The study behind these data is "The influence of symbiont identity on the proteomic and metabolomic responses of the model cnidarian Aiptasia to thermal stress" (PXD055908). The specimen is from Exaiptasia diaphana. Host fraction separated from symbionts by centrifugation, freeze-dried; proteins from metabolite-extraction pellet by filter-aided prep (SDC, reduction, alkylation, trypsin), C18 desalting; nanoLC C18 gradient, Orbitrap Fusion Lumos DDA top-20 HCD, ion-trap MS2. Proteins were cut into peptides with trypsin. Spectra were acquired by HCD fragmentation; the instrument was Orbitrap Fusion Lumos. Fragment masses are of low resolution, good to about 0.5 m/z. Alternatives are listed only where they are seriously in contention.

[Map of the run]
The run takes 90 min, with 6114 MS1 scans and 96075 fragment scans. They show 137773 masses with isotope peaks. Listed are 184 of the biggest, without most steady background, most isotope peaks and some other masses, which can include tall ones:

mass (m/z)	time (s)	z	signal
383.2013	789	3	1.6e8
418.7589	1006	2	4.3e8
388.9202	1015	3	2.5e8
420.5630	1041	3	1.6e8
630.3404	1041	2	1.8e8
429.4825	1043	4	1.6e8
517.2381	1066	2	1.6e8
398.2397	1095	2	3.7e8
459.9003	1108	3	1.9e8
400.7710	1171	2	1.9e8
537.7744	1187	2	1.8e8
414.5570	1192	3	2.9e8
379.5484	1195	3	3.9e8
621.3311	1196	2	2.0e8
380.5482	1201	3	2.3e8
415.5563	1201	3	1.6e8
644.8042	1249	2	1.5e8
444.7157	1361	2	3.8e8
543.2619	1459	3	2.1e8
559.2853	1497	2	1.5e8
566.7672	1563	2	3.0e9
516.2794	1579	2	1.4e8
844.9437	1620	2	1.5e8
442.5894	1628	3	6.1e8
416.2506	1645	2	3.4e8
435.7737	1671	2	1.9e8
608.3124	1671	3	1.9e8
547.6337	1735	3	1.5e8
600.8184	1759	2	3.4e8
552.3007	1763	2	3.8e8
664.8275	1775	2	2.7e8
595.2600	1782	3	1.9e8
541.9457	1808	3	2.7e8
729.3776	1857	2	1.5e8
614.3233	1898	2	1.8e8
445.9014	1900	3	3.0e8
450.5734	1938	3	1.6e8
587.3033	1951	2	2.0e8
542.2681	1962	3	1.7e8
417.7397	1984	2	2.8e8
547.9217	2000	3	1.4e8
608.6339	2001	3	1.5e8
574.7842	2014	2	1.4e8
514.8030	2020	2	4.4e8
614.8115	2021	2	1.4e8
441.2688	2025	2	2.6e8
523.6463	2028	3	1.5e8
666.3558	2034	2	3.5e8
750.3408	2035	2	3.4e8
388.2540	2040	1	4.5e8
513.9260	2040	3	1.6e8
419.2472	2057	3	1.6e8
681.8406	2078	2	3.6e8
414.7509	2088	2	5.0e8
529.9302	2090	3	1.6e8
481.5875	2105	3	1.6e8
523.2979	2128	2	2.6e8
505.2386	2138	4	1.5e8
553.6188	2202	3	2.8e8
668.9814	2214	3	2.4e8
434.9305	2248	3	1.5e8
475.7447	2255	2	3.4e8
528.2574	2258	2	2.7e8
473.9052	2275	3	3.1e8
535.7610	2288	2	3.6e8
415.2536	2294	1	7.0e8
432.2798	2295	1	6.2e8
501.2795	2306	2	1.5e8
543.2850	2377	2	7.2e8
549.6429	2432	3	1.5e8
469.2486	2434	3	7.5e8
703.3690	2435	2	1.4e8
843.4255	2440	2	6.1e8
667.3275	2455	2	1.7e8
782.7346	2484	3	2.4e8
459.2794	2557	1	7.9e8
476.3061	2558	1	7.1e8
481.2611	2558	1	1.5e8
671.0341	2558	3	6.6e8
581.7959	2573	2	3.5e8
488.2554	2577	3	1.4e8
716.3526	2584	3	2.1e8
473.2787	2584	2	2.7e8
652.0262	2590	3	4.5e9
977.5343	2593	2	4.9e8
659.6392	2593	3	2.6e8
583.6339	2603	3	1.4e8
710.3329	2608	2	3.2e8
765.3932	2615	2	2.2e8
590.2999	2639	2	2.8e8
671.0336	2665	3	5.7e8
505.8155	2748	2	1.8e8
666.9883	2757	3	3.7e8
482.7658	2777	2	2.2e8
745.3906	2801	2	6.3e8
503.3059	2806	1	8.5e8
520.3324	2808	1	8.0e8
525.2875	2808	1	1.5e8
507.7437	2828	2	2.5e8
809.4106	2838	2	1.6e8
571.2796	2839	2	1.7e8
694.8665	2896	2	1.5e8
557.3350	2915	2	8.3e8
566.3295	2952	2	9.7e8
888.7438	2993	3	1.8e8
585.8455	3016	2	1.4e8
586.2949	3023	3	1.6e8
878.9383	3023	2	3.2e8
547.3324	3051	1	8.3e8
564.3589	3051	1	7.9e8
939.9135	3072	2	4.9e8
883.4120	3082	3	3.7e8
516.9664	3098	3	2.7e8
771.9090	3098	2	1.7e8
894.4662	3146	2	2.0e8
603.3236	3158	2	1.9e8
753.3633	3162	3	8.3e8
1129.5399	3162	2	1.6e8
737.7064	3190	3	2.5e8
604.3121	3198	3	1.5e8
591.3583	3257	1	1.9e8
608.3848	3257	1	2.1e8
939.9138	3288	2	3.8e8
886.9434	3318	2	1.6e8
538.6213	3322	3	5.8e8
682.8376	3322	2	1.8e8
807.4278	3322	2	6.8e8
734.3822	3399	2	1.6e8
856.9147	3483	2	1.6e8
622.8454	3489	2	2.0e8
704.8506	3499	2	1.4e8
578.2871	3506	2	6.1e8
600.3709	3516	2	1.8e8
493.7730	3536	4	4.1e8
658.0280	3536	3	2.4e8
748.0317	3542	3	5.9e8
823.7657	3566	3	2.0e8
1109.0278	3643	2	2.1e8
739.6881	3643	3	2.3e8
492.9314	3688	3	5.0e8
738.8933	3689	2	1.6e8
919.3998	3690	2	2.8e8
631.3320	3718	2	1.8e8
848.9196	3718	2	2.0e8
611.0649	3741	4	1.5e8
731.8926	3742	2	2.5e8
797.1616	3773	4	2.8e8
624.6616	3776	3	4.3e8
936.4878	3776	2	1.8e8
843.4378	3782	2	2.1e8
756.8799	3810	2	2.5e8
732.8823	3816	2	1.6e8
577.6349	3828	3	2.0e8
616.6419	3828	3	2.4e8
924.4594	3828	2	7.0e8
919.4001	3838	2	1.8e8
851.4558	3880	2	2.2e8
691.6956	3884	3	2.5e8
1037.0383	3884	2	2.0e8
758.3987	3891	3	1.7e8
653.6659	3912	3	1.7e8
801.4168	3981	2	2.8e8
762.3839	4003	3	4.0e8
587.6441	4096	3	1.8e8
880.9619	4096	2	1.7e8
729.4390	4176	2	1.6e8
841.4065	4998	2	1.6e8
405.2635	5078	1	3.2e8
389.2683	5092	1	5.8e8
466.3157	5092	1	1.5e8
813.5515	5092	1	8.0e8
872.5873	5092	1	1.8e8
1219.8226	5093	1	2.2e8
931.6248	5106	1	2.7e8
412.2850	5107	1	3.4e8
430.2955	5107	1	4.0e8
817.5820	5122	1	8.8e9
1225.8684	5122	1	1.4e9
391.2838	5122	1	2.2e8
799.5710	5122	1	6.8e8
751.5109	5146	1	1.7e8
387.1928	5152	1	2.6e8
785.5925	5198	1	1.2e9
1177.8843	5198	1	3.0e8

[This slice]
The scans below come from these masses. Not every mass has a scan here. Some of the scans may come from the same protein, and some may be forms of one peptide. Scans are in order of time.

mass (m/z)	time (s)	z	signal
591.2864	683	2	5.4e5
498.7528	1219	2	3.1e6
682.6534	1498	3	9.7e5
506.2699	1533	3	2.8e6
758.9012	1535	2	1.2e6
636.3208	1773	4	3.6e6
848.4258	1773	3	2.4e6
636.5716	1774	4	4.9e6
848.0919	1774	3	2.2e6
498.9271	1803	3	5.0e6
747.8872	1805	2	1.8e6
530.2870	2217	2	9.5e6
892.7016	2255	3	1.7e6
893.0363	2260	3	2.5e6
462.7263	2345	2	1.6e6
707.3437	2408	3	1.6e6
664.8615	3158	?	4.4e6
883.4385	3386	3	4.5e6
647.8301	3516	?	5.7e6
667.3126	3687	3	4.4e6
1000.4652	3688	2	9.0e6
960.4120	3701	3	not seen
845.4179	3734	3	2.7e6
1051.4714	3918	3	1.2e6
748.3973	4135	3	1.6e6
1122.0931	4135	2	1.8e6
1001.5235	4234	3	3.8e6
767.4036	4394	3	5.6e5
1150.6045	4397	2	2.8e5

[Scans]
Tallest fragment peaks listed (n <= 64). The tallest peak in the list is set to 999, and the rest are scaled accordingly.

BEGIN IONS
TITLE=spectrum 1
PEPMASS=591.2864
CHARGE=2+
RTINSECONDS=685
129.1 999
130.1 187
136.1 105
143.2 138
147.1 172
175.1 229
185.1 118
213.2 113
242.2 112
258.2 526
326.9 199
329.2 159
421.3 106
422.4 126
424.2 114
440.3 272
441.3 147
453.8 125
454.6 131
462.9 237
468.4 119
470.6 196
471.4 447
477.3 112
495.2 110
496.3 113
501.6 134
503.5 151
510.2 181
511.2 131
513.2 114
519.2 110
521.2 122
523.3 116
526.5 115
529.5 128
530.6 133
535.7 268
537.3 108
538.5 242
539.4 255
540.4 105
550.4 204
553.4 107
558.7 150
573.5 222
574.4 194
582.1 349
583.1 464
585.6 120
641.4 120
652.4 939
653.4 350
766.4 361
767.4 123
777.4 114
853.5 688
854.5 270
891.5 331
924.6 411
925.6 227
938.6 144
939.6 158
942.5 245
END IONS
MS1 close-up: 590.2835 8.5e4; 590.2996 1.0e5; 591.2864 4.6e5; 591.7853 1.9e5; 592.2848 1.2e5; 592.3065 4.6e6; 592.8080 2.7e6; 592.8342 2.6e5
Peaks accounted for: y1 = 175.1, b3 = 258.2, y5^2+ = 326.9, b4 = 329.2, y3 = 440.3, y8^2+ = 462.9, y4-H2O = 537.3, precursor-H2O^2+ = 582.1, y5 = 652.4, y5 M+1 = 653.4, y6 = 766.4, y6 M+1 = 767.4, y7 = 853.5, y7 M+1 = 854.5, y8 = 924.6, y8 M+1 = 925.6
Assignment: SGLASNPDQHR (confidence 95%)

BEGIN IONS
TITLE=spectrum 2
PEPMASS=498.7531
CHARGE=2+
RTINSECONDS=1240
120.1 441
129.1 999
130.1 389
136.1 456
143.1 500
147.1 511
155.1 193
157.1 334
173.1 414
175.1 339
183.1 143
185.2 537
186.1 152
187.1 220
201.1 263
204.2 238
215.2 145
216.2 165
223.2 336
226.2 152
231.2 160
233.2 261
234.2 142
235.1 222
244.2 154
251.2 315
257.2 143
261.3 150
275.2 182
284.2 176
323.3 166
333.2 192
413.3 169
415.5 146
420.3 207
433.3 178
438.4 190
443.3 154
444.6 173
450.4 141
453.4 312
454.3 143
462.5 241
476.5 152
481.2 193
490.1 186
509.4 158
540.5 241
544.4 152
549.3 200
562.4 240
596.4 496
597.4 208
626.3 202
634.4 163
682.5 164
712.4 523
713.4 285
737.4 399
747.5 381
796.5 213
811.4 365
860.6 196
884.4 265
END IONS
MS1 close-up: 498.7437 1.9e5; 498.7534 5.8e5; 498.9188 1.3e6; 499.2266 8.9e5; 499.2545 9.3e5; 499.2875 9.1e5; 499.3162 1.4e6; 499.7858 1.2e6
Peaks accounted for: y1-H2O = 129.1, Y immonium = 136.1, y1 = 147.1, a2 = 173.1, b2-H2O = 183.1, y2-NH3 = 187.1, b2 = 201.1, y2 = 204.2, y3-H2O = 257.2, y3 = 275.2, y4-H2O = 420.3, y4 = 438.4, precursor-H2O^2+ = 490.1, y5 = 509.4, y6 = 596.4, y6 M+1 = 597.4, y8 = 796.5
Assignment: EASISAYAGK (confidence 99%)

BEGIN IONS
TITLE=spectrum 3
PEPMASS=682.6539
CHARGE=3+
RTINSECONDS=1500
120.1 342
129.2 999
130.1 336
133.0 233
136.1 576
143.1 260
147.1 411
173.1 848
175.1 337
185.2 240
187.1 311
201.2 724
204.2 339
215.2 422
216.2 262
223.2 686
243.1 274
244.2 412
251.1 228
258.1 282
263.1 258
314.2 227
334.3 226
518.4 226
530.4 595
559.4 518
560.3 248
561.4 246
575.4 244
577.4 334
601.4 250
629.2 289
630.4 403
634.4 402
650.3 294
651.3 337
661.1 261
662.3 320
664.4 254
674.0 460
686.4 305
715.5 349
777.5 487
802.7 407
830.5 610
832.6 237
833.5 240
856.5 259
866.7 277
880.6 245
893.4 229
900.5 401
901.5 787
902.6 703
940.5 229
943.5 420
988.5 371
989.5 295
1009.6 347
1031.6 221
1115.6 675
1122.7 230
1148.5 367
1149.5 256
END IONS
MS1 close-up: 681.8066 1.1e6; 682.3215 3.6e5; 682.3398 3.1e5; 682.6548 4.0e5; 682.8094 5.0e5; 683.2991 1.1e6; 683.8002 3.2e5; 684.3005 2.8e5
Peaks accounted for: F immonium = 120.1, y1-H2O = 129.2, Y immonium = 136.1, y1 = 147.1, a2 = 173.1, b2 = 201.2, y2 = 204.2, b3 = 314.2, y6 = 662.3, b6 = 686.4, y7 = 777.5, b7 = 833.5, y15^2+ = 866.7, y8 = 940.5
Assignment: AEIEKDFANSYDTNKDGK isolated at M+1 (confidence 99%)

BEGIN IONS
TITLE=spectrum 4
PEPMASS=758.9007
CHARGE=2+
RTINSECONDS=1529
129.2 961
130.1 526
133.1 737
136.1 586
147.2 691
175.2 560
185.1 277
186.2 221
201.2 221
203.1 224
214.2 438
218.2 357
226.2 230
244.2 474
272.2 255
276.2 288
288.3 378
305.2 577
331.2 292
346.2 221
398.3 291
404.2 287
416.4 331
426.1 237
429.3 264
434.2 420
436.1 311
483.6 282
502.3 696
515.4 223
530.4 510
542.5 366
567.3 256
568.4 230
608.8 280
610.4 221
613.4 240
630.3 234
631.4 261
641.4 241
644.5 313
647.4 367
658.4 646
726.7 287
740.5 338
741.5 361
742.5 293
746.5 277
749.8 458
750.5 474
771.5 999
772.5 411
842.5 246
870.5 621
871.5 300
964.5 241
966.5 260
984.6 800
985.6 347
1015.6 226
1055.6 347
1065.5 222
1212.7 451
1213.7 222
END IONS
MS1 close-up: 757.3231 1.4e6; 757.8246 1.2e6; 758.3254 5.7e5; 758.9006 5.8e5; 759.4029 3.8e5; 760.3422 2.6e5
Peaks accounted for: a1 = 129.2, y1 = 147.2, y2-NH3 = 201.2, y2 = 218.2, y3 = 305.2, y4 = 434.2, b4 = 502.3, y5-H2O = 515.4, b10^2+ = 542.5, b6-NH3 = 641.4, y6 = 647.4, b6 = 658.4, y7 = 746.5, precursor-H2O^2+ = 749.8, b7 = 771.5, b7 M+1 = 772.5, y8-NH3 or a8 = 842.5, b8 = 870.5, b8 M+1 = 871.5, b9-H2O = 966.5, b9 = 984.6, b9 M+1 = 985.6, y10 = 1015.6, b10-H2O = 1065.5, b11 = 1212.7, b11 M+1 = 1213.7
Assignment: RTEDGVIVNVESAK (confidence 99%)

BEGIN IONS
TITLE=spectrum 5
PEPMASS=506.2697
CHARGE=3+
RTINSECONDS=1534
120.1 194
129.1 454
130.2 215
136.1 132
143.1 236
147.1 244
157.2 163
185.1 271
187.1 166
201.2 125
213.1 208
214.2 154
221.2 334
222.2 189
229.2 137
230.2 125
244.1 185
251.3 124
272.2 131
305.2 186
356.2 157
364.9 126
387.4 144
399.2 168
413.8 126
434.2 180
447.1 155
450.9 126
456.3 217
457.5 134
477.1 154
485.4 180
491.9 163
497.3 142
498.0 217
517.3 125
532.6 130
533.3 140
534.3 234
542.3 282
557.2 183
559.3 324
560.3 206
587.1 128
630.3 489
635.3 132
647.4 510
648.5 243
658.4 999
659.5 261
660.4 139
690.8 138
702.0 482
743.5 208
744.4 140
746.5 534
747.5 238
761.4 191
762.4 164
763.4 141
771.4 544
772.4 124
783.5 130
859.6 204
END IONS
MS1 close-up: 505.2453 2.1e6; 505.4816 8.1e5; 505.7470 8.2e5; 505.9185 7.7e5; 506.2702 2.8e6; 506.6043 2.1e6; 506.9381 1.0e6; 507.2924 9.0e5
Same neutral mass as scan 4, in a different charge state and at about the same time. The peaks in common include that scan's b6, b7, y1, y3, y6 and y7.
Peaks accounted for: y1-H2O or a1 = 129.1, y1 = 147.1, y2-NH3 = 201.2, y3 = 305.2, y5 = 533.3, b5-NH3 or b10^2+ = 542.3, b5 = 559.3, y12^2+ = 630.3, y6 = 647.4, y6 M+1 = 648.5, b6 = 658.4, b6 M+1 = 659.5, y7 = 746.5, y7 M+1 = 747.5, b7 = 771.4, b7 M+1 = 772.4, y8 = 859.6
Assignment: RTEDGVIVNVESAK (confidence 99%)

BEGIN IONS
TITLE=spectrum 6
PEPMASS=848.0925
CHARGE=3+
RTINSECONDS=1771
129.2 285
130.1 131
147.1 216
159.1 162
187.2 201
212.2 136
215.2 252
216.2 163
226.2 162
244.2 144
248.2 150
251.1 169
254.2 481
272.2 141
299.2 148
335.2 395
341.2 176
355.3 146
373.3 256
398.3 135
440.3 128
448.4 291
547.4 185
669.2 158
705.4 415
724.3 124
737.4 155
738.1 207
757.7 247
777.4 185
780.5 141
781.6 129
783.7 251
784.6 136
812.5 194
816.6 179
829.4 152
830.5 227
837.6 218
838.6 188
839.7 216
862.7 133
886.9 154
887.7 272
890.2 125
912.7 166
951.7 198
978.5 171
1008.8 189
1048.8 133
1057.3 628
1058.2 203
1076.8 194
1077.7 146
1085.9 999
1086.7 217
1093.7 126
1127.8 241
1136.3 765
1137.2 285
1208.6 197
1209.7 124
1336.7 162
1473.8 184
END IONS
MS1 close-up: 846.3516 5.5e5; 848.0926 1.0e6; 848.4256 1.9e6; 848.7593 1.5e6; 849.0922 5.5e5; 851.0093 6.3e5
Peaks accounted for: y1-H2O = 129.2, y1 = 147.1, b2 = 159.1, a3 = 244.2, y2 = 248.2, b3-H2O = 254.2, b3 = 272.2, y3 = 335.2, b4-H2O = 355.3, b4 = 373.3, y4 = 448.4, y5 or y10^2+ = 547.4, y12^2+ = 669.2, y19^3+ = 705.4, y20^3+ = 724.3, y13^2+ = 737.4, y7 = 777.4, y15^2+ = 837.6, y16^2+ = 886.9, y17^2+ = 951.7, y9 = 978.5, y18^2+ = 1008.8, y19^2+ = 1057.3, y20^2+ = 1085.9, y10 = 1093.7, y21^2+ = 1136.3, y11 = 1208.6, y11 M+1 = 1209.7, y12 = 1336.7, y13 = 1473.8
Assignment: GTITGPNEVTVHKDDNSTEVISTK (confidence 99%)

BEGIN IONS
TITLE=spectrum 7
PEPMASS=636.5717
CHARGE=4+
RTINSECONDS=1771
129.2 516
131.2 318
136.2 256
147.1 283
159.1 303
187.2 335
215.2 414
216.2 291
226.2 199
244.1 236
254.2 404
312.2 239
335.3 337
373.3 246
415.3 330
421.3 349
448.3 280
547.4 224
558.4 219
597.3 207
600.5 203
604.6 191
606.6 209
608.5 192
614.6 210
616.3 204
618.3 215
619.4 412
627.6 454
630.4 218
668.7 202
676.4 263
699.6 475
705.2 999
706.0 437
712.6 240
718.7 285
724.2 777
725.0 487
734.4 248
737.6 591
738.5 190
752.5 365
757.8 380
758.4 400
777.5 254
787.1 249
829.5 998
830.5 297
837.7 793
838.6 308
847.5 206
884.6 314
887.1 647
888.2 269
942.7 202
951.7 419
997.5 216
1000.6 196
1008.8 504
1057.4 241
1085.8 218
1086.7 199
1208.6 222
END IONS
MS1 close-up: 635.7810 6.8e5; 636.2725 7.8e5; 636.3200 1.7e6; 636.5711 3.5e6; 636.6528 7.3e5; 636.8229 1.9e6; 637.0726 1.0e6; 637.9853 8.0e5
Peaks accounted for: y1-H2O = 129.2, a2 = 131.2, y1 = 147.1, b2 = 159.1, a3 = 244.1, y3 = 335.3, b4 = 373.3, y4 = 448.3, y5 = 547.4, y12^2+ = 668.7, y6 = 676.4, y19^3+ = 705.2, y20^3+ = 724.2, y13^2+ = 737.6, y21^3+ = 757.8, y7 = 777.5, y14^2+ = 787.1, y23^3+ = 829.5, y15^2+ = 837.7, y8-NH3 = 847.5, y16^2+ = 887.1, y17^2+ = 951.7, y18^2+ = 1008.8, y19^2+ = 1057.4, y20^2+ = 1085.8, y11 = 1208.6
Assignment: GTITGPNEVTVHKDDNSTEVISTK isolated at M+1 (confidence 99%)

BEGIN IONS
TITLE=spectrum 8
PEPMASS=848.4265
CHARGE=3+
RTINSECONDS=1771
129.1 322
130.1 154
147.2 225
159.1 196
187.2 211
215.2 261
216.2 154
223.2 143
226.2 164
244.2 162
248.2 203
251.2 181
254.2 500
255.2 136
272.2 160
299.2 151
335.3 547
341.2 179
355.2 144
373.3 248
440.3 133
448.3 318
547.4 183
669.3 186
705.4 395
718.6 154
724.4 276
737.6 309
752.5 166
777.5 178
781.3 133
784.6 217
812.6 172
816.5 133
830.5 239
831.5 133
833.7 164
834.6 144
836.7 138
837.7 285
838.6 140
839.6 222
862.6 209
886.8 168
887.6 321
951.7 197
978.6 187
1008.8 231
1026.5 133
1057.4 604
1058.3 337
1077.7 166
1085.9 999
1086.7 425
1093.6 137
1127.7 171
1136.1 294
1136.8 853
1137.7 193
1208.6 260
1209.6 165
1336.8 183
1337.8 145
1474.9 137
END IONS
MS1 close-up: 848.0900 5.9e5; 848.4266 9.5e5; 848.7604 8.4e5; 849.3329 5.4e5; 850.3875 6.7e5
Peaks accounted for: y1-H2O = 129.1, y1 = 147.2, b2 = 159.1, a3 = 244.2, y2 = 248.2, b3-H2O = 254.2, b3 = 272.2, y3 = 335.3, b4-H2O = 355.2, b4 = 373.3, y4 = 448.3, y5 = 547.4, y12^2+ = 669.3, y19^3+ = 705.4, y20^3+ = 724.4, y13^2+ = 737.6, y7 = 777.5, y15^2+ = 837.7, y17^2+ = 951.7, y9 = 978.6, y18^2+ = 1008.8, y19^2+ = 1057.4, y20^2+ = 1085.9, y10 = 1093.6, y21^2+ = 1136.1, y11 = 1208.6, y11 M+1 = 1209.6, y12 = 1336.8, y12 M+1 = 1337.8
Assignment: GTITGPNEVTVHKDDNSTEVISTK isolated at M+1 (confidence 99%)

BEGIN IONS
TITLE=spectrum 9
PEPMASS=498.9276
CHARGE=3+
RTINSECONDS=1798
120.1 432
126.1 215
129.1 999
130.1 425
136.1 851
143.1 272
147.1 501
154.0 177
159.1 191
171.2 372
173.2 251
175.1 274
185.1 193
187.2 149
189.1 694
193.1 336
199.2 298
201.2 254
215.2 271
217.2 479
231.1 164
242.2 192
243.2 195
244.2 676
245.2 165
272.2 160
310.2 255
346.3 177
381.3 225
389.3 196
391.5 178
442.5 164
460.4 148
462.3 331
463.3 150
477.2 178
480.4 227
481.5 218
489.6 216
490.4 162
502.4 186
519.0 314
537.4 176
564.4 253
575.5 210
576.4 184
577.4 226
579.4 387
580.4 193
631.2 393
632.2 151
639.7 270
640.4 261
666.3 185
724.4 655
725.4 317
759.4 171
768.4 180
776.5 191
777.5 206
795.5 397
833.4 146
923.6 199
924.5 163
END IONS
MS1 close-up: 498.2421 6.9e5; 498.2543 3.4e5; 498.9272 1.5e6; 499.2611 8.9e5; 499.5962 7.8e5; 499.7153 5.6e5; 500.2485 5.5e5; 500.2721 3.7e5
Peaks accounted for: y1-H2O = 129.1, Y immonium = 136.1, y1 = 147.1, a2 = 189.1, b2-H2O = 199.2, b2 = 217.2, y2 = 310.2, b3 = 346.3, y3 = 381.3, y8^2+ or y4-H2O = 462.3, y4 = 480.4, y9^2+ = 519.0, y5 = 537.4, y10^2+ = 575.5, y6 = 666.3, y7 = 795.5, y8 = 923.6
Assignment: SEELLKEEGVAYK (confidence 99%)

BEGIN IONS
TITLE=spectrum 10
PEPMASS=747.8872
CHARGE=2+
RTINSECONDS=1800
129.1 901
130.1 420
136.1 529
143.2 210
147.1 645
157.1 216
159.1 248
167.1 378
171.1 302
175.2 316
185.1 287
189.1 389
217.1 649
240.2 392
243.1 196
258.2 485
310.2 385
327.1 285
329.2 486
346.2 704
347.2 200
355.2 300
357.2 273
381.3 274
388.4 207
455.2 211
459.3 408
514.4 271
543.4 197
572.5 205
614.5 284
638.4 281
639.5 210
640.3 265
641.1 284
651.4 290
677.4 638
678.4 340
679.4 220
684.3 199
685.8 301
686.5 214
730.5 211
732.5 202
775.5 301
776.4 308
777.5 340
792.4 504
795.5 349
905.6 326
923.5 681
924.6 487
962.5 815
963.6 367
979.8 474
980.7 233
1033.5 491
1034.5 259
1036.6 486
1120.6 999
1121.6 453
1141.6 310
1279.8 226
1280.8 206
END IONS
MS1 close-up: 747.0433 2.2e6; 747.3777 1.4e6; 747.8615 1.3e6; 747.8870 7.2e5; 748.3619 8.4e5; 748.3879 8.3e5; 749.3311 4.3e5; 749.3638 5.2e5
Same neutral mass as scan 9, at another charge and at about the same time. Shared peaks include scan 9's b2, b3, y1, y2, y3, y7 and y8.
Peaks accounted for: y1-H2O = 129.1, Y immonium = 136.1, y1 = 147.1, a2 = 189.1, b2 = 217.1, y2 = 310.2, b3 = 346.2, y3 = 381.3, b4 = 459.3, b5 = 572.5, y7 = 795.5, y8 = 923.5, y8 M+1 = 924.6, y9 = 1036.6
Assignment: SEELLKEEGVAYK (confidence 99%)

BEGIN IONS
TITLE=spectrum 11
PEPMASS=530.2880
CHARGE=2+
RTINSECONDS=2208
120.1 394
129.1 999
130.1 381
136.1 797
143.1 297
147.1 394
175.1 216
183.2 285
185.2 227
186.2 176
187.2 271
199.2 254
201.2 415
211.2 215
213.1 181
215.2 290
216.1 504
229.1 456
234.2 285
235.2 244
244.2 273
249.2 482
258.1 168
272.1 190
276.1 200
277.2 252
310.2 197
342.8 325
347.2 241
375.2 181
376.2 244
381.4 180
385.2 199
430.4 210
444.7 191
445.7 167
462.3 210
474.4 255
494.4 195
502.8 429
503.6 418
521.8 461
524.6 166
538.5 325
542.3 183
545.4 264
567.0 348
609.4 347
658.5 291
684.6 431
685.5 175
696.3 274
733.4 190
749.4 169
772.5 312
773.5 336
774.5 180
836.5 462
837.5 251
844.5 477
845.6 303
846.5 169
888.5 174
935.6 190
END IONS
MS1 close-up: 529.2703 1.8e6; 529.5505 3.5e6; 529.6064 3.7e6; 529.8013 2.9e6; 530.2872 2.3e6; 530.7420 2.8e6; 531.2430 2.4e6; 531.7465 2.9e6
Peaks accounted for: y1-H2O = 129.1, y1 = 147.1, b2 = 216.1, b4-NH3 = 385.2, y4 = 430.4, y5 = 545.4, y6 = 658.5, y7 = 773.5, y7 M+1 = 774.5, y8 = 844.5, y8 M+1 = 845.6
Assignment: TNADIDGLIK (confidence 90%)

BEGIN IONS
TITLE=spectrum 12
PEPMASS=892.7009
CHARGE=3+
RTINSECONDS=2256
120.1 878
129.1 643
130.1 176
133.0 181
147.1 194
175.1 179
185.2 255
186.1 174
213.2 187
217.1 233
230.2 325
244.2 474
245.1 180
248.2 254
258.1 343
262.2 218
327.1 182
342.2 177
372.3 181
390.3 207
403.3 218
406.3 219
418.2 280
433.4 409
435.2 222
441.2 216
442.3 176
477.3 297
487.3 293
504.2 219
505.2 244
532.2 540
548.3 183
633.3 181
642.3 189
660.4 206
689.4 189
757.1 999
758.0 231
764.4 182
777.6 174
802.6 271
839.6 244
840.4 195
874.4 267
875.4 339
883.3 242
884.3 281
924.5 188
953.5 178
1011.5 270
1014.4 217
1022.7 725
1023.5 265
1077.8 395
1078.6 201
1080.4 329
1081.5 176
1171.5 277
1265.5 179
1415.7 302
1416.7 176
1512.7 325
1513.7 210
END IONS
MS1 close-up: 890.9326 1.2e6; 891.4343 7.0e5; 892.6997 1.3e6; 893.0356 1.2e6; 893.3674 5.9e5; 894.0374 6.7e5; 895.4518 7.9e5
Peaks accounted for: F immonium = 120.1, y1-H2O = 129.1, y1 = 147.1, b4^2+ = 175.1, y4^2+ = 217.1, y2-H2O = 230.2, y2 = 248.2, b3 = 262.2, b5 = 406.3, y4 = 433.4, a6 = 477.3, b6-H2O = 487.3, b6 or y13^3+ = 505.2, y5 = 548.3, b7 = 633.3, y13^2+ = 757.1, y7 = 764.4, y8 = 924.5, y9 = 1011.5, y17^2+ = 1022.7, y10 = 1171.5, b23^2+ = 1265.5, y12 = 1415.7, y12 M+1 = 1416.7, y13 = 1512.7, y13 M+1 = 1513.7
Assignment: GGFSGVQPC[Carbamidomethyl]C[Carbamidomethyl]NPPFC[Carbamidomethyl]SC[Carbamidomethyl]SEDGKTK (confidence 99%)

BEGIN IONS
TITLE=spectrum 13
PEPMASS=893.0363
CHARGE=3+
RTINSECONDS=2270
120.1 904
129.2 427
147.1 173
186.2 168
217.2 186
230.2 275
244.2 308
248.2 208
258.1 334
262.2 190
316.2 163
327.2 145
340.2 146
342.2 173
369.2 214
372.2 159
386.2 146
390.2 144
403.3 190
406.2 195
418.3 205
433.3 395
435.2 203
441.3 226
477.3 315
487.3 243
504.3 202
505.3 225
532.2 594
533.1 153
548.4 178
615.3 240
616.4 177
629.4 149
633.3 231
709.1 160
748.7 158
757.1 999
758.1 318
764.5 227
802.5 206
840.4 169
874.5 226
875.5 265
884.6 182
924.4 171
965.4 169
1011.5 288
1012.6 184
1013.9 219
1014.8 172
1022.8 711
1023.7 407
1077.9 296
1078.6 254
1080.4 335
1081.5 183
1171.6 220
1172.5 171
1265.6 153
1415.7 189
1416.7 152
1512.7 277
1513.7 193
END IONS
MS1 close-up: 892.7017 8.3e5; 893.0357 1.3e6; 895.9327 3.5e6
Peaks accounted for: F immonium = 120.1, y1-H2O = 129.2, y1 = 147.1, y4^2+ = 217.2, y2-H2O = 230.2, b3-H2O = 244.2, y2 = 248.2, b3 = 262.2, b5 = 406.2, y4 = 433.3, a6 = 477.3, b6-H2O = 487.3, b6 = 505.3, y5 = 548.4, b7-H2O = 615.3, b7 = 633.3, y13^2+ = 757.1, y7 = 764.5, y8 = 924.4, y9 = 1011.5, y9 M+1 = 1012.6, y17^2+ = 1022.8, y10 = 1171.6, y10 M+1 = 1172.5, b23^2+ = 1265.6, y12 = 1415.7, y12 M+1 = 1416.7, y13 = 1512.7, y13 M+1 = 1513.7
Assignment: GGFSGVQPC[Carbamidomethyl]C[Carbamidomethyl]NPPFC[Carbamidomethyl]SC[Carbamidomethyl]SEDGKTK isolated at M+1 (confidence 99%)

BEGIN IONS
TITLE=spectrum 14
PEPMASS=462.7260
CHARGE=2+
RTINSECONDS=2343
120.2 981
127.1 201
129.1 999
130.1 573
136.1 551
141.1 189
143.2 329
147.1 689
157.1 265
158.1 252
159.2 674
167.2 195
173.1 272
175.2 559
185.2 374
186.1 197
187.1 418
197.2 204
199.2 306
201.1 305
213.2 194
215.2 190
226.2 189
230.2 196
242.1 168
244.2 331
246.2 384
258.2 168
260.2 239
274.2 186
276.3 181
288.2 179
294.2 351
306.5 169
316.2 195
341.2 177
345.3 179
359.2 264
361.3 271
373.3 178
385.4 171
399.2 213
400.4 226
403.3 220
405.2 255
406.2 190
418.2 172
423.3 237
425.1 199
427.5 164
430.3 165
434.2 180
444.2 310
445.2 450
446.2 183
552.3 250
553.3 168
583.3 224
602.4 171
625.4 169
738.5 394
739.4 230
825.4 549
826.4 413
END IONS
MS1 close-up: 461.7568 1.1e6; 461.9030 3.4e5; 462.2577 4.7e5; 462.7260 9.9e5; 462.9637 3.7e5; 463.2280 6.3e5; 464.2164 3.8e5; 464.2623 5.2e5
Peaks accounted for: F immonium = 120.2, y1-H2O = 129.1, y1 = 147.1, b2 = 187.1, y2 = 294.2, a3 = 345.3, b3 = 373.3, y3-H2O = 405.2, y3 = 423.3, y4 = 552.3, y5 = 738.5, y5 M+1 = 739.4, y6 = 825.4
Assignment: VSWEEFK (confidence 99%)

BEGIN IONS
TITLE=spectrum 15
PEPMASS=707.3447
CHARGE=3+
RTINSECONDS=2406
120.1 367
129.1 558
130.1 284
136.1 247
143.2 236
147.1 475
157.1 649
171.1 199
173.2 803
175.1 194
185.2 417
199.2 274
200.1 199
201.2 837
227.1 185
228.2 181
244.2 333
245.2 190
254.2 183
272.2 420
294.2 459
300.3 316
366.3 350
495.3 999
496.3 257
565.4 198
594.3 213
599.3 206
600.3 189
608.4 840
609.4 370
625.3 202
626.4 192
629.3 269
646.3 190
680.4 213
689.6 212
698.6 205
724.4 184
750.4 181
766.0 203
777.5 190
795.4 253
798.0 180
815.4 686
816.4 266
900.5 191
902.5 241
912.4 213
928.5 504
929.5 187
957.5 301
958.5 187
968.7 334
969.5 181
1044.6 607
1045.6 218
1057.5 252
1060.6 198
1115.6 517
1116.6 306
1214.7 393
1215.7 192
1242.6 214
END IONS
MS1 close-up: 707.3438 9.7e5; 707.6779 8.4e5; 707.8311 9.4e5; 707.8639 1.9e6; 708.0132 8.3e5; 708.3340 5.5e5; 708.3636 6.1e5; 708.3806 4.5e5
Peaks accounted for: F immonium = 120.1, y1-H2O = 129.1, Y immonium = 136.1, y1 = 147.1, a2 = 157.1, b2 = 185.2, y2 = 294.2, b10^2+ = 599.3, y15^3+ = 608.4, y5 = 625.3, y16^3+ = 646.3, y6 = 724.4, b7 = 750.4, y7-H2O = 777.5, y7 = 795.4, y13^2+ = 798.0, y16^2+ = 968.7, y9 or b9 = 1060.6
Assignment: ALLNNSHFYHQAVTDDFK (confidence 99%)

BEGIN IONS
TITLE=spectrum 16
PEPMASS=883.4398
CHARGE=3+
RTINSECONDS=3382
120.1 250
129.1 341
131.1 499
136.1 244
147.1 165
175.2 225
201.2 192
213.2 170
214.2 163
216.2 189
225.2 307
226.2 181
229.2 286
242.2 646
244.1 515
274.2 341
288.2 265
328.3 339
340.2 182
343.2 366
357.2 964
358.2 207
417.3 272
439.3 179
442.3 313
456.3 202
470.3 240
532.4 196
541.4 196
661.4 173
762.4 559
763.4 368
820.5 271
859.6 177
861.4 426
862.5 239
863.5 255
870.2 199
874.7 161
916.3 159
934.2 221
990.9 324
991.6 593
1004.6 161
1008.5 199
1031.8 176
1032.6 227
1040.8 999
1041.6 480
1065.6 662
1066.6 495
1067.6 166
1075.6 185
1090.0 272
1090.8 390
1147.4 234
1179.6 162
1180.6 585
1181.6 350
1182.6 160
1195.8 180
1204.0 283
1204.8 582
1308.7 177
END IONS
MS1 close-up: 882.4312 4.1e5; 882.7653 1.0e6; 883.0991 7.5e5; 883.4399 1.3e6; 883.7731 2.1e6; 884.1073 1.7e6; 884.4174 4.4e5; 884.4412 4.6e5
Peaks accounted for: F immonium = 120.1, y1 = 175.2, b2-NH3 = 225.2, b2 = 242.2, y2 = 288.2, b3-NH3 = 340.2, b3 = 357.2, b3 M+1 = 358.2, y3 = 417.3, b8^2+ = 456.3, b4 = 470.3, y4 = 532.4, y5 = 661.4, y6 = 762.4, y7 = 861.4, y7 M+1 = 862.5, y16^2+ = 934.2, y17^2+ = 990.9, y8 = 1008.5, y18^2+ = 1040.8, y9 = 1065.6, y9 M+1 = 1066.6, y19^2+ = 1090.0, y10 = 1180.6, y10 M+1 = 1181.6, y21^2+ = 1204.0, y11 = 1308.7
Assignment: LQDLVVNEVDTNKDGFVTEDEIR (confidence 99%)

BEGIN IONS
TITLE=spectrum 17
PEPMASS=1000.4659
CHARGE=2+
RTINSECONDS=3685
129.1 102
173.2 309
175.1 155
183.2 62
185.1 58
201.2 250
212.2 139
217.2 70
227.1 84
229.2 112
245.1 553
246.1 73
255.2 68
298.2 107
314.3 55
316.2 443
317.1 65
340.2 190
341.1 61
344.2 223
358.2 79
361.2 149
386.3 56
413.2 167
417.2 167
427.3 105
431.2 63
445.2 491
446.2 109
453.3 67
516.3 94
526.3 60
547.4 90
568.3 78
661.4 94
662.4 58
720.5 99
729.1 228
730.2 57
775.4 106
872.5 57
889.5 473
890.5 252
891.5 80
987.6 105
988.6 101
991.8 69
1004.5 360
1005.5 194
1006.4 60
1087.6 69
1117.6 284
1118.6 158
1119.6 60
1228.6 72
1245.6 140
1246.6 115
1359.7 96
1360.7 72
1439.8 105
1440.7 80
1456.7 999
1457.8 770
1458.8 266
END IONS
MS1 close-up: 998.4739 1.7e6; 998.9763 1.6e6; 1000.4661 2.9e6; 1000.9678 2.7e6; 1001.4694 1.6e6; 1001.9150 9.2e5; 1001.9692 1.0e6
Peaks accounted for: a2 = 173.2, y1 = 175.1, b2-H2O = 183.2, b2 = 201.2, b3-H2O = 298.2, b3 = 316.2, y2-NH3 = 344.2, y2 = 361.2, a4 = 417.2, b4-H2O = 427.3, b4 = 445.2, b4 M+1 = 446.2, a5 = 516.3, b5-H2O = 526.3, y3 = 547.4, y4 = 661.4, y11^2+ = 729.1, y5 = 775.4, y6-NH3 = 872.5, y6 = 889.5, y6 M+1 = 890.5, y7 = 1004.5, y7 M+1 = 1005.5, y8 = 1117.6, y8 M+1 = 1118.6, y9-NH3 = 1228.6, y9 = 1245.6, y9 M+1 = 1246.6, y10 = 1359.7, y10 M+1 = 1360.7, y11-NH3 = 1439.8, y11-NH3 M+1 = 1440.7, y11 = 1456.7, y11 M+1 = 1457.8
Assignment: SIDEVPNQLDNNNWWR (confidence 99%)

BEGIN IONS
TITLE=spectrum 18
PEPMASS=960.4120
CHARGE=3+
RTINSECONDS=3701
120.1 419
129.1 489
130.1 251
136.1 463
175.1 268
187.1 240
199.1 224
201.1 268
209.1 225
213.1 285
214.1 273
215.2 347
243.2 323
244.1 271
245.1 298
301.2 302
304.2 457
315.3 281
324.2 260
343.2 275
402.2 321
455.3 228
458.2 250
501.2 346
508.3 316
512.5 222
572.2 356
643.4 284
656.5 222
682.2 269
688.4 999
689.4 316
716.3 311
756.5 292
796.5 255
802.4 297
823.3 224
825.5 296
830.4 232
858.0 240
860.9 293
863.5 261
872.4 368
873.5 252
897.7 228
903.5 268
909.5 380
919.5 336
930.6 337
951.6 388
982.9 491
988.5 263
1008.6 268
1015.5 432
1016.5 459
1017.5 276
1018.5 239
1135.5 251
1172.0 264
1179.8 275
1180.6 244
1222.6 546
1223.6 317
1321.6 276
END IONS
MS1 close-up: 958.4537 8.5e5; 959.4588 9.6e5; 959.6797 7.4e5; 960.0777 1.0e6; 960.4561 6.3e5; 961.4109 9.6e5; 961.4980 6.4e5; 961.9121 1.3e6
Peaks accounted for: F immonium = 120.1, Y immonium = 136.1, y1 = 175.1, b2 = 209.1, y2 = 304.2, b3 = 324.2, b10^2+ = 455.3, b11^2+ = 512.5, b7 = 682.2, y6 = 688.4, y6 M+1 = 689.4, b9 = 796.5, y7 = 825.5, b10 = 909.5, y8 = 988.5, y9 = 1135.5, y10 = 1222.6, y10 M+1 = 1223.6
Assignment: HADADGDGGLNLDEYISFYHPGDDER isolated at M+1 (confidence 99%)

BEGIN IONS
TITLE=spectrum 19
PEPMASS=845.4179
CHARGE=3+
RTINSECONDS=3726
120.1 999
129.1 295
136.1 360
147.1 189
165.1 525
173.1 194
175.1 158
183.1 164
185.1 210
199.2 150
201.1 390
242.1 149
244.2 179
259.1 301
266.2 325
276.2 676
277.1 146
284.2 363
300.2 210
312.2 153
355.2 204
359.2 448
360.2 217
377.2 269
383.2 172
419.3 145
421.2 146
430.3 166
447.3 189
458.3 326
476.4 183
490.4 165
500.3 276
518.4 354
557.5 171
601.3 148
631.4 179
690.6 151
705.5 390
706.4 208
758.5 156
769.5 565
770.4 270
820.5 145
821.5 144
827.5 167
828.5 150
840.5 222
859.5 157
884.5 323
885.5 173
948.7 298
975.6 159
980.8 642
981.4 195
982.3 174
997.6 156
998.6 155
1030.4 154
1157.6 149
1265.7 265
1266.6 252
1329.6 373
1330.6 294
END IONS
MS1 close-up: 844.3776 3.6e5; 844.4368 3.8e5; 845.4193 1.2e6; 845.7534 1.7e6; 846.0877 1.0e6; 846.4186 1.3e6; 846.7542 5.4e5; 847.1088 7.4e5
Peaks accounted for: F immonium = 120.1, y1-H2O = 129.1, Y immonium = 136.1, y1 = 147.1, y2-H2O = 266.2, b2 = 276.2, y2 = 284.2, y3 = 355.2, b3-H2O = 359.2, b3 = 377.2, b4-H2O = 458.3, b4 = 476.4, y7 or b14^2+ = 769.5, b8-H2O = 840.5, y8 = 884.5, y8 M+1 = 885.5, y18^2+ = 980.8, y9 = 997.6, y19^2+ = 1030.4, y10 = 1157.6, y12 = 1329.6, y12 M+1 = 1330.6
Assignment: FQTVVPSVYAIGDC[Carbamidomethyl]IDGPM[Oxidation]LAHK (confidence 99%)

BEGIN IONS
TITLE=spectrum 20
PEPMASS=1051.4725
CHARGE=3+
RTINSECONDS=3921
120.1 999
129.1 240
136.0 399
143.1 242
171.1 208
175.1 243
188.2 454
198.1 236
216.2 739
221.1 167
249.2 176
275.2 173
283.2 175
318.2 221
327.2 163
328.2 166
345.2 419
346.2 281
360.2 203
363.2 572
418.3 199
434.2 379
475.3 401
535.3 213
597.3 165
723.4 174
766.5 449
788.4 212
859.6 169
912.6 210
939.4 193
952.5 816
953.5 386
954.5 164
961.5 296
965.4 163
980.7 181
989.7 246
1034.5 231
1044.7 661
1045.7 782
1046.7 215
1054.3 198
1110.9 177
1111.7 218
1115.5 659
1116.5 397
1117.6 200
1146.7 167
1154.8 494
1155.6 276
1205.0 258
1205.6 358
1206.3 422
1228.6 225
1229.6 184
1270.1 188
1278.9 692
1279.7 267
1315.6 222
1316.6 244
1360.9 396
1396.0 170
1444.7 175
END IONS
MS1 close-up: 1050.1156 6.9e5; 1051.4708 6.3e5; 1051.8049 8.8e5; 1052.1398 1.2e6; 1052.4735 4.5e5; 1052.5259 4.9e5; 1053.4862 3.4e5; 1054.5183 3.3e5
Peaks accounted for: F immonium = 120.1, Y immonium = 136.0, y1 = 175.1, a2 = 188.2, b2-H2O = 198.1, b2 = 216.2, b3-H2O = 345.2, b3 = 363.2, y3 = 418.3, b4 = 434.2, y4 = 475.3, b5 = 597.3, y6 = 766.5, y15^2+ = 912.6, y8 = 952.5, y8 M+1 = 953.5, y17-H2O^2+ = 980.7, y17^2+ = 989.7, precursor-H2O^3+ = 1045.7, y19^2+ = 1110.9, y9 = 1115.5, y9 M+1 = 1116.5, y20^2+ = 1154.8, y21^2+ = 1205.0, y10 = 1228.6, y10 M+1 = 1229.6, y22^2+ = 1278.9, y11 = 1315.6, y24^2+ = 1396.0, y12 = 1444.7
Assignment: NTFAYFTSDQGPHLEESLYGEYQGGWR (confidence 99%)

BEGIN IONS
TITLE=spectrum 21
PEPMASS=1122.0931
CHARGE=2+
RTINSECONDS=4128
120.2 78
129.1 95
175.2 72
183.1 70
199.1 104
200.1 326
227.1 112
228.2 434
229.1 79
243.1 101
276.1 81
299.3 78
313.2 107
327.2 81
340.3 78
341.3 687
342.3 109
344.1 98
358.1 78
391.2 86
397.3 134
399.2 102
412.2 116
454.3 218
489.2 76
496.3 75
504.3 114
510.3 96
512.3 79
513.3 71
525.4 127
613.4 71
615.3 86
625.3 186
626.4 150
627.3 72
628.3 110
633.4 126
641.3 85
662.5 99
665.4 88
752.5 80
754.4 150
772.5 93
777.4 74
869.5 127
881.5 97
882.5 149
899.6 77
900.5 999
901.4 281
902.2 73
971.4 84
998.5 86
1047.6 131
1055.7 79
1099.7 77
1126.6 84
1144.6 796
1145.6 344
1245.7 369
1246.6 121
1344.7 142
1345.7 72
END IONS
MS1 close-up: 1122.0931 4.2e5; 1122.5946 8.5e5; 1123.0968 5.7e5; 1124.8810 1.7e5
Peaks accounted for: F immonium = 120.2, y1-H2O = 129.1, a2 = 200.1, b2 = 228.2, y2 = 276.1, a3 = 313.2, b3 = 341.3, y3 = 391.2, b4 = 454.3, y4 = 504.3, b5 = 525.4, y5-H2O = 615.3, b6 = 626.4, b6 M+1 = 627.3, y5 = 633.4, b7-H2O = 665.4, b8-H2O = 752.5, b9-H2O = 881.5, b9-NH3 or y8-H2O = 882.5, b9 = 899.6, y8 = 900.5, y8 M+1 = 901.4, b10 = 998.5, y9 = 1047.6, b11 = 1099.7, y10-H2O = 1126.6, y10 = 1144.6, y10 M+1 = 1145.6, y11 = 1245.7, y11 M+1 = 1246.6, y12 = 1344.7, y12 M+1 = 1345.7
Assignment: NILIATGSEVTPFPGIEIDEK (confidence 99%)

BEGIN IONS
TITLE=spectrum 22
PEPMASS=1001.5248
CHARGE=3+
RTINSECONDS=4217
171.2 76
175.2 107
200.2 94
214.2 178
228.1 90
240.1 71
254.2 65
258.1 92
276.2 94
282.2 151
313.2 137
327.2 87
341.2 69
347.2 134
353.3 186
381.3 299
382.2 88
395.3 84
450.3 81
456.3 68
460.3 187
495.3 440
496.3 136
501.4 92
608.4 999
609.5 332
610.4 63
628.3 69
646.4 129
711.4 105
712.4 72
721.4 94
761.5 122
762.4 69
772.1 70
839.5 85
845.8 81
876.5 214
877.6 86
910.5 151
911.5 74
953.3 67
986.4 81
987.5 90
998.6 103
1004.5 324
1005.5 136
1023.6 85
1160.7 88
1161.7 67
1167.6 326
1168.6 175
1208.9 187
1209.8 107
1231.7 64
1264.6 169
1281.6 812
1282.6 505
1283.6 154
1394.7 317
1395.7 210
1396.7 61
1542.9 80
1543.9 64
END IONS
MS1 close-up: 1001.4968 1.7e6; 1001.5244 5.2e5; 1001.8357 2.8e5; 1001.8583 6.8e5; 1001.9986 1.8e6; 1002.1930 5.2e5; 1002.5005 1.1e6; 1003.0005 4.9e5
Peaks accounted for: b2 = 171.2, y1 = 175.2, b3-H2O = 240.1, b3 = 258.1, b4-H2O = 353.3, b9^2+ = 450.3, y4 = 501.4, y6 = 711.4, y15^2+ = 772.1, y8 = 839.5, y16^2+ = 845.8, y9 = 910.5, y9 M+1 = 911.5, b10 = 986.4, y10 = 1023.6, y11 = 1160.7, y11 M+1 = 1161.7, y23^2+ = 1208.9, y12 = 1231.7, y15 = 1542.9, y15 M+1 = 1543.9
Assignment: GISISEPTNSLDVFPTIAHIAGAPIPNDR (confidence 99%)

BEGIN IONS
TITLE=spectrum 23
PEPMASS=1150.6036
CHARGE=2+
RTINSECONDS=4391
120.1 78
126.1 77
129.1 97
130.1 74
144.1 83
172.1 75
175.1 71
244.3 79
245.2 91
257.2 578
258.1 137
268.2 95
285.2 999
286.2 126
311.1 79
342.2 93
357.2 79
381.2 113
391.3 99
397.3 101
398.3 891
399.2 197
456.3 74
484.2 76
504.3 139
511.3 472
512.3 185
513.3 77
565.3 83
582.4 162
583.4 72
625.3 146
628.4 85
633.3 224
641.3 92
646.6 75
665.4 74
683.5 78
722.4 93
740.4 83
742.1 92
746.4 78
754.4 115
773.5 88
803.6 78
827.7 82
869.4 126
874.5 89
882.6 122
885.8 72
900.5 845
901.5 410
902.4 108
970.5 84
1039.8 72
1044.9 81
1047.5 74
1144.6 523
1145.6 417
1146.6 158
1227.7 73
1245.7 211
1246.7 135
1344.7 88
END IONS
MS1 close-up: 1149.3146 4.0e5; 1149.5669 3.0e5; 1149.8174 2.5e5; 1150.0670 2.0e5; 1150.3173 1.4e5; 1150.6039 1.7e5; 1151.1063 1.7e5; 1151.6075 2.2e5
Relative to scan 21, this peptide measures about 57.02 Da heavier. Shared peaks include scan 21's y3, y4, y5, y8, y9, y10, y11 and y12. Shifted by that mass: scan 21's b2 to 285.2, b3 to 398.3, b4 to 511.3, b5 to 582.4, b6 to 683.5.
Peaks accounted for: F immonium = 120.1, y1-H2O = 129.1, a1 = 144.1, b1 = 172.1, a2 = 257.2, b2-NH3 = 268.2, b2 = 285.2, b3-NH3 = 381.2, y3 = 391.3, b3 = 398.3, b3 M+1 = 399.2, y4 = 504.3, b4 = 511.3, b4 M+1 = 512.3, b5-NH3 = 565.3, b5 = 582.4, b5 M+1 = 583.4, y5 = 633.3, b6-H2O = 665.4, b6 = 683.5, b7-H2O = 722.4, b7 = 740.4, y6 = 746.4, y7 = 803.6, y8-H2O = 882.6, y8 = 900.5, y8 M+1 = 901.5, y9 = 1047.5, y10 = 1144.6, y10 M+1 = 1145.6, y11-H2O = 1227.7, y11 = 1245.7, y11 M+1 = 1246.7, y12 = 1344.7
Assignment: [Carbamidomethyl]-NILIATGSEVTPFPGIEIDEK (confidence 90%)

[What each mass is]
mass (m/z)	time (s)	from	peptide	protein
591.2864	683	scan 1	SGLASNPDQHR	Sulfatase N-terminal domain-containing protein (A0A913Y1R4)
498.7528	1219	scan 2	EASISAYAGK	Dihydrolipoyl dehydrogenase (A0A913XU62)
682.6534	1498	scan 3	AEIEKDFANSYDTNKDGK isolated at M+1	Reticulocalbin-3 (A0A913XAP7)
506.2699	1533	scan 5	RTEDGVIVNVESAK	Dihydrolipoyl dehydrogenase (A0A913XU62)
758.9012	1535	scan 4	RTEDGVIVNVESAK	Dihydrolipoyl dehydrogenase (A0A913XU62)
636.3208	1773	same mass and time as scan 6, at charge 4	GTITGPNEVTVHKDDNSTEVISTK	Dihydrolipoyl dehydrogenase (A0A913XU62)
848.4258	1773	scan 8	GTITGPNEVTVHKDDNSTEVISTK isolated at M+1	Dihydrolipoyl dehydrogenase (A0A913XU62)
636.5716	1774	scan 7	GTITGPNEVTVHKDDNSTEVISTK isolated at M+1	Dihydrolipoyl dehydrogenase (A0A913XU62)
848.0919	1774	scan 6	GTITGPNEVTVHKDDNSTEVISTK	Dihydrolipoyl dehydrogenase (A0A913XU62)
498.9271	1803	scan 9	SEELLKEEGVAYK	Dihydrolipoyl dehydrogenase (A0A913XU62)
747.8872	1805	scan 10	SEELLKEEGVAYK	Dihydrolipoyl dehydrogenase (A0A913XU62)
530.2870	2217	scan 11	TNADIDGLIK	Dihydrolipoyl dehydrogenase (A0A913XU62)
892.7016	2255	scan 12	GGFSGVQPC[Carbamidomethyl]C[Carbamidomethyl]NPPFC[Carbamidomethyl]SC[Carbamidomethyl]SEDGKTK	Sulfatase N-terminal domain-containing protein (A0A913Y1R4)
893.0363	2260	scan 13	GGFSGVQPC[Carbamidomethyl]C[Carbamidomethyl]NPPFC[Carbamidomethyl]SC[Carbamidomethyl]SEDGKTK isolated at M+1	Sulfatase N-terminal domain-containing protein (A0A913Y1R4)
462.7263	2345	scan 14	VSWEEFK	Reticulocalbin-3 (A0A913XAP7)
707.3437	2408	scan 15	ALLNNSHFYHQAVTDDFK	Dihydrolipoyl dehydrogenase (A0A913XU62)
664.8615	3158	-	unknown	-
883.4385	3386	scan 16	LQDLVVNEVDTNKDGFVTEDEIR	Reticulocalbin-3 (A0A913XAP7)
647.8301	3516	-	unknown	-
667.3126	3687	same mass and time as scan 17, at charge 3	SIDEVPNQLDNNNWWR	Sulfatase N-terminal domain-containing protein (A0A913Y1R4)
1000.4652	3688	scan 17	SIDEVPNQLDNNNWWR	Sulfatase N-terminal domain-containing protein (A0A913Y1R4)
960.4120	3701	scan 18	HADADGDGGLNLDEYISFYHPGDDER isolated at M+1	Reticulocalbin-3 (A0A913XAP7)
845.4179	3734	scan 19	FQTVVPSVYAIGDC[Carbamidomethyl]IDGPM[Oxidation]LAHK	Dihydrolipoyl dehydrogenase (A0A913XU62)
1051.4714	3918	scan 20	NTFAYFTSDQGPHLEESLYGEYQGGWR	Sulfatase N-terminal domain-containing protein (A0A913Y1R4)
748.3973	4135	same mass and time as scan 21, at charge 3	NILIATGSEVTPFPGIEIDEK	Dihydrolipoyl dehydrogenase (A0A913XU62)
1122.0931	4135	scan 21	NILIATGSEVTPFPGIEIDEK	Dihydrolipoyl dehydrogenase (A0A913XU62)
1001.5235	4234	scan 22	GISISEPTNSLDVFPTIAHIAGAPIPNDR	Sulfatase N-terminal domain-containing protein (A0A913Y1R4)
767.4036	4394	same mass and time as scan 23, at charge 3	[Carbamidomethyl]-NILIATGSEVTPFPGIEIDEK	Dihydrolipoyl dehydrogenase (A0A913XU62)
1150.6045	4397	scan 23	[Carbamidomethyl]-NILIATGSEVTPFPGIEIDEK	Dihydrolipoyl dehydrogenase (A0A913XU62)

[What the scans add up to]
- Scans 1, 12, 13, 17, 20 and 22: 5 peptides of Sulfatase N-terminal domain-containing protein (A0A913Y1R4). These scans cover residues 86-96, 328-354, 384-412 and 529-568 of its 573 residues.
- Scans 2, 4, 5, 6, 7, 8, 9, 10, 11, 15, 19, 21 and 23: 8 peptides of Dihydrolipoyl dehydrogenase (A0A913XU62). These scans cover residues 92-109, 156-200, 285-298, 345-367, 407-419, 433-442 and 498-507 of its 511 residues.
- Scans 3, 14, 16 and 18: 4 peptides of Reticulocalbin-3 (A0A913XAP7). These scans cover residues 153-175, 205-211, 241-266 and 305-322 of its 384 residues.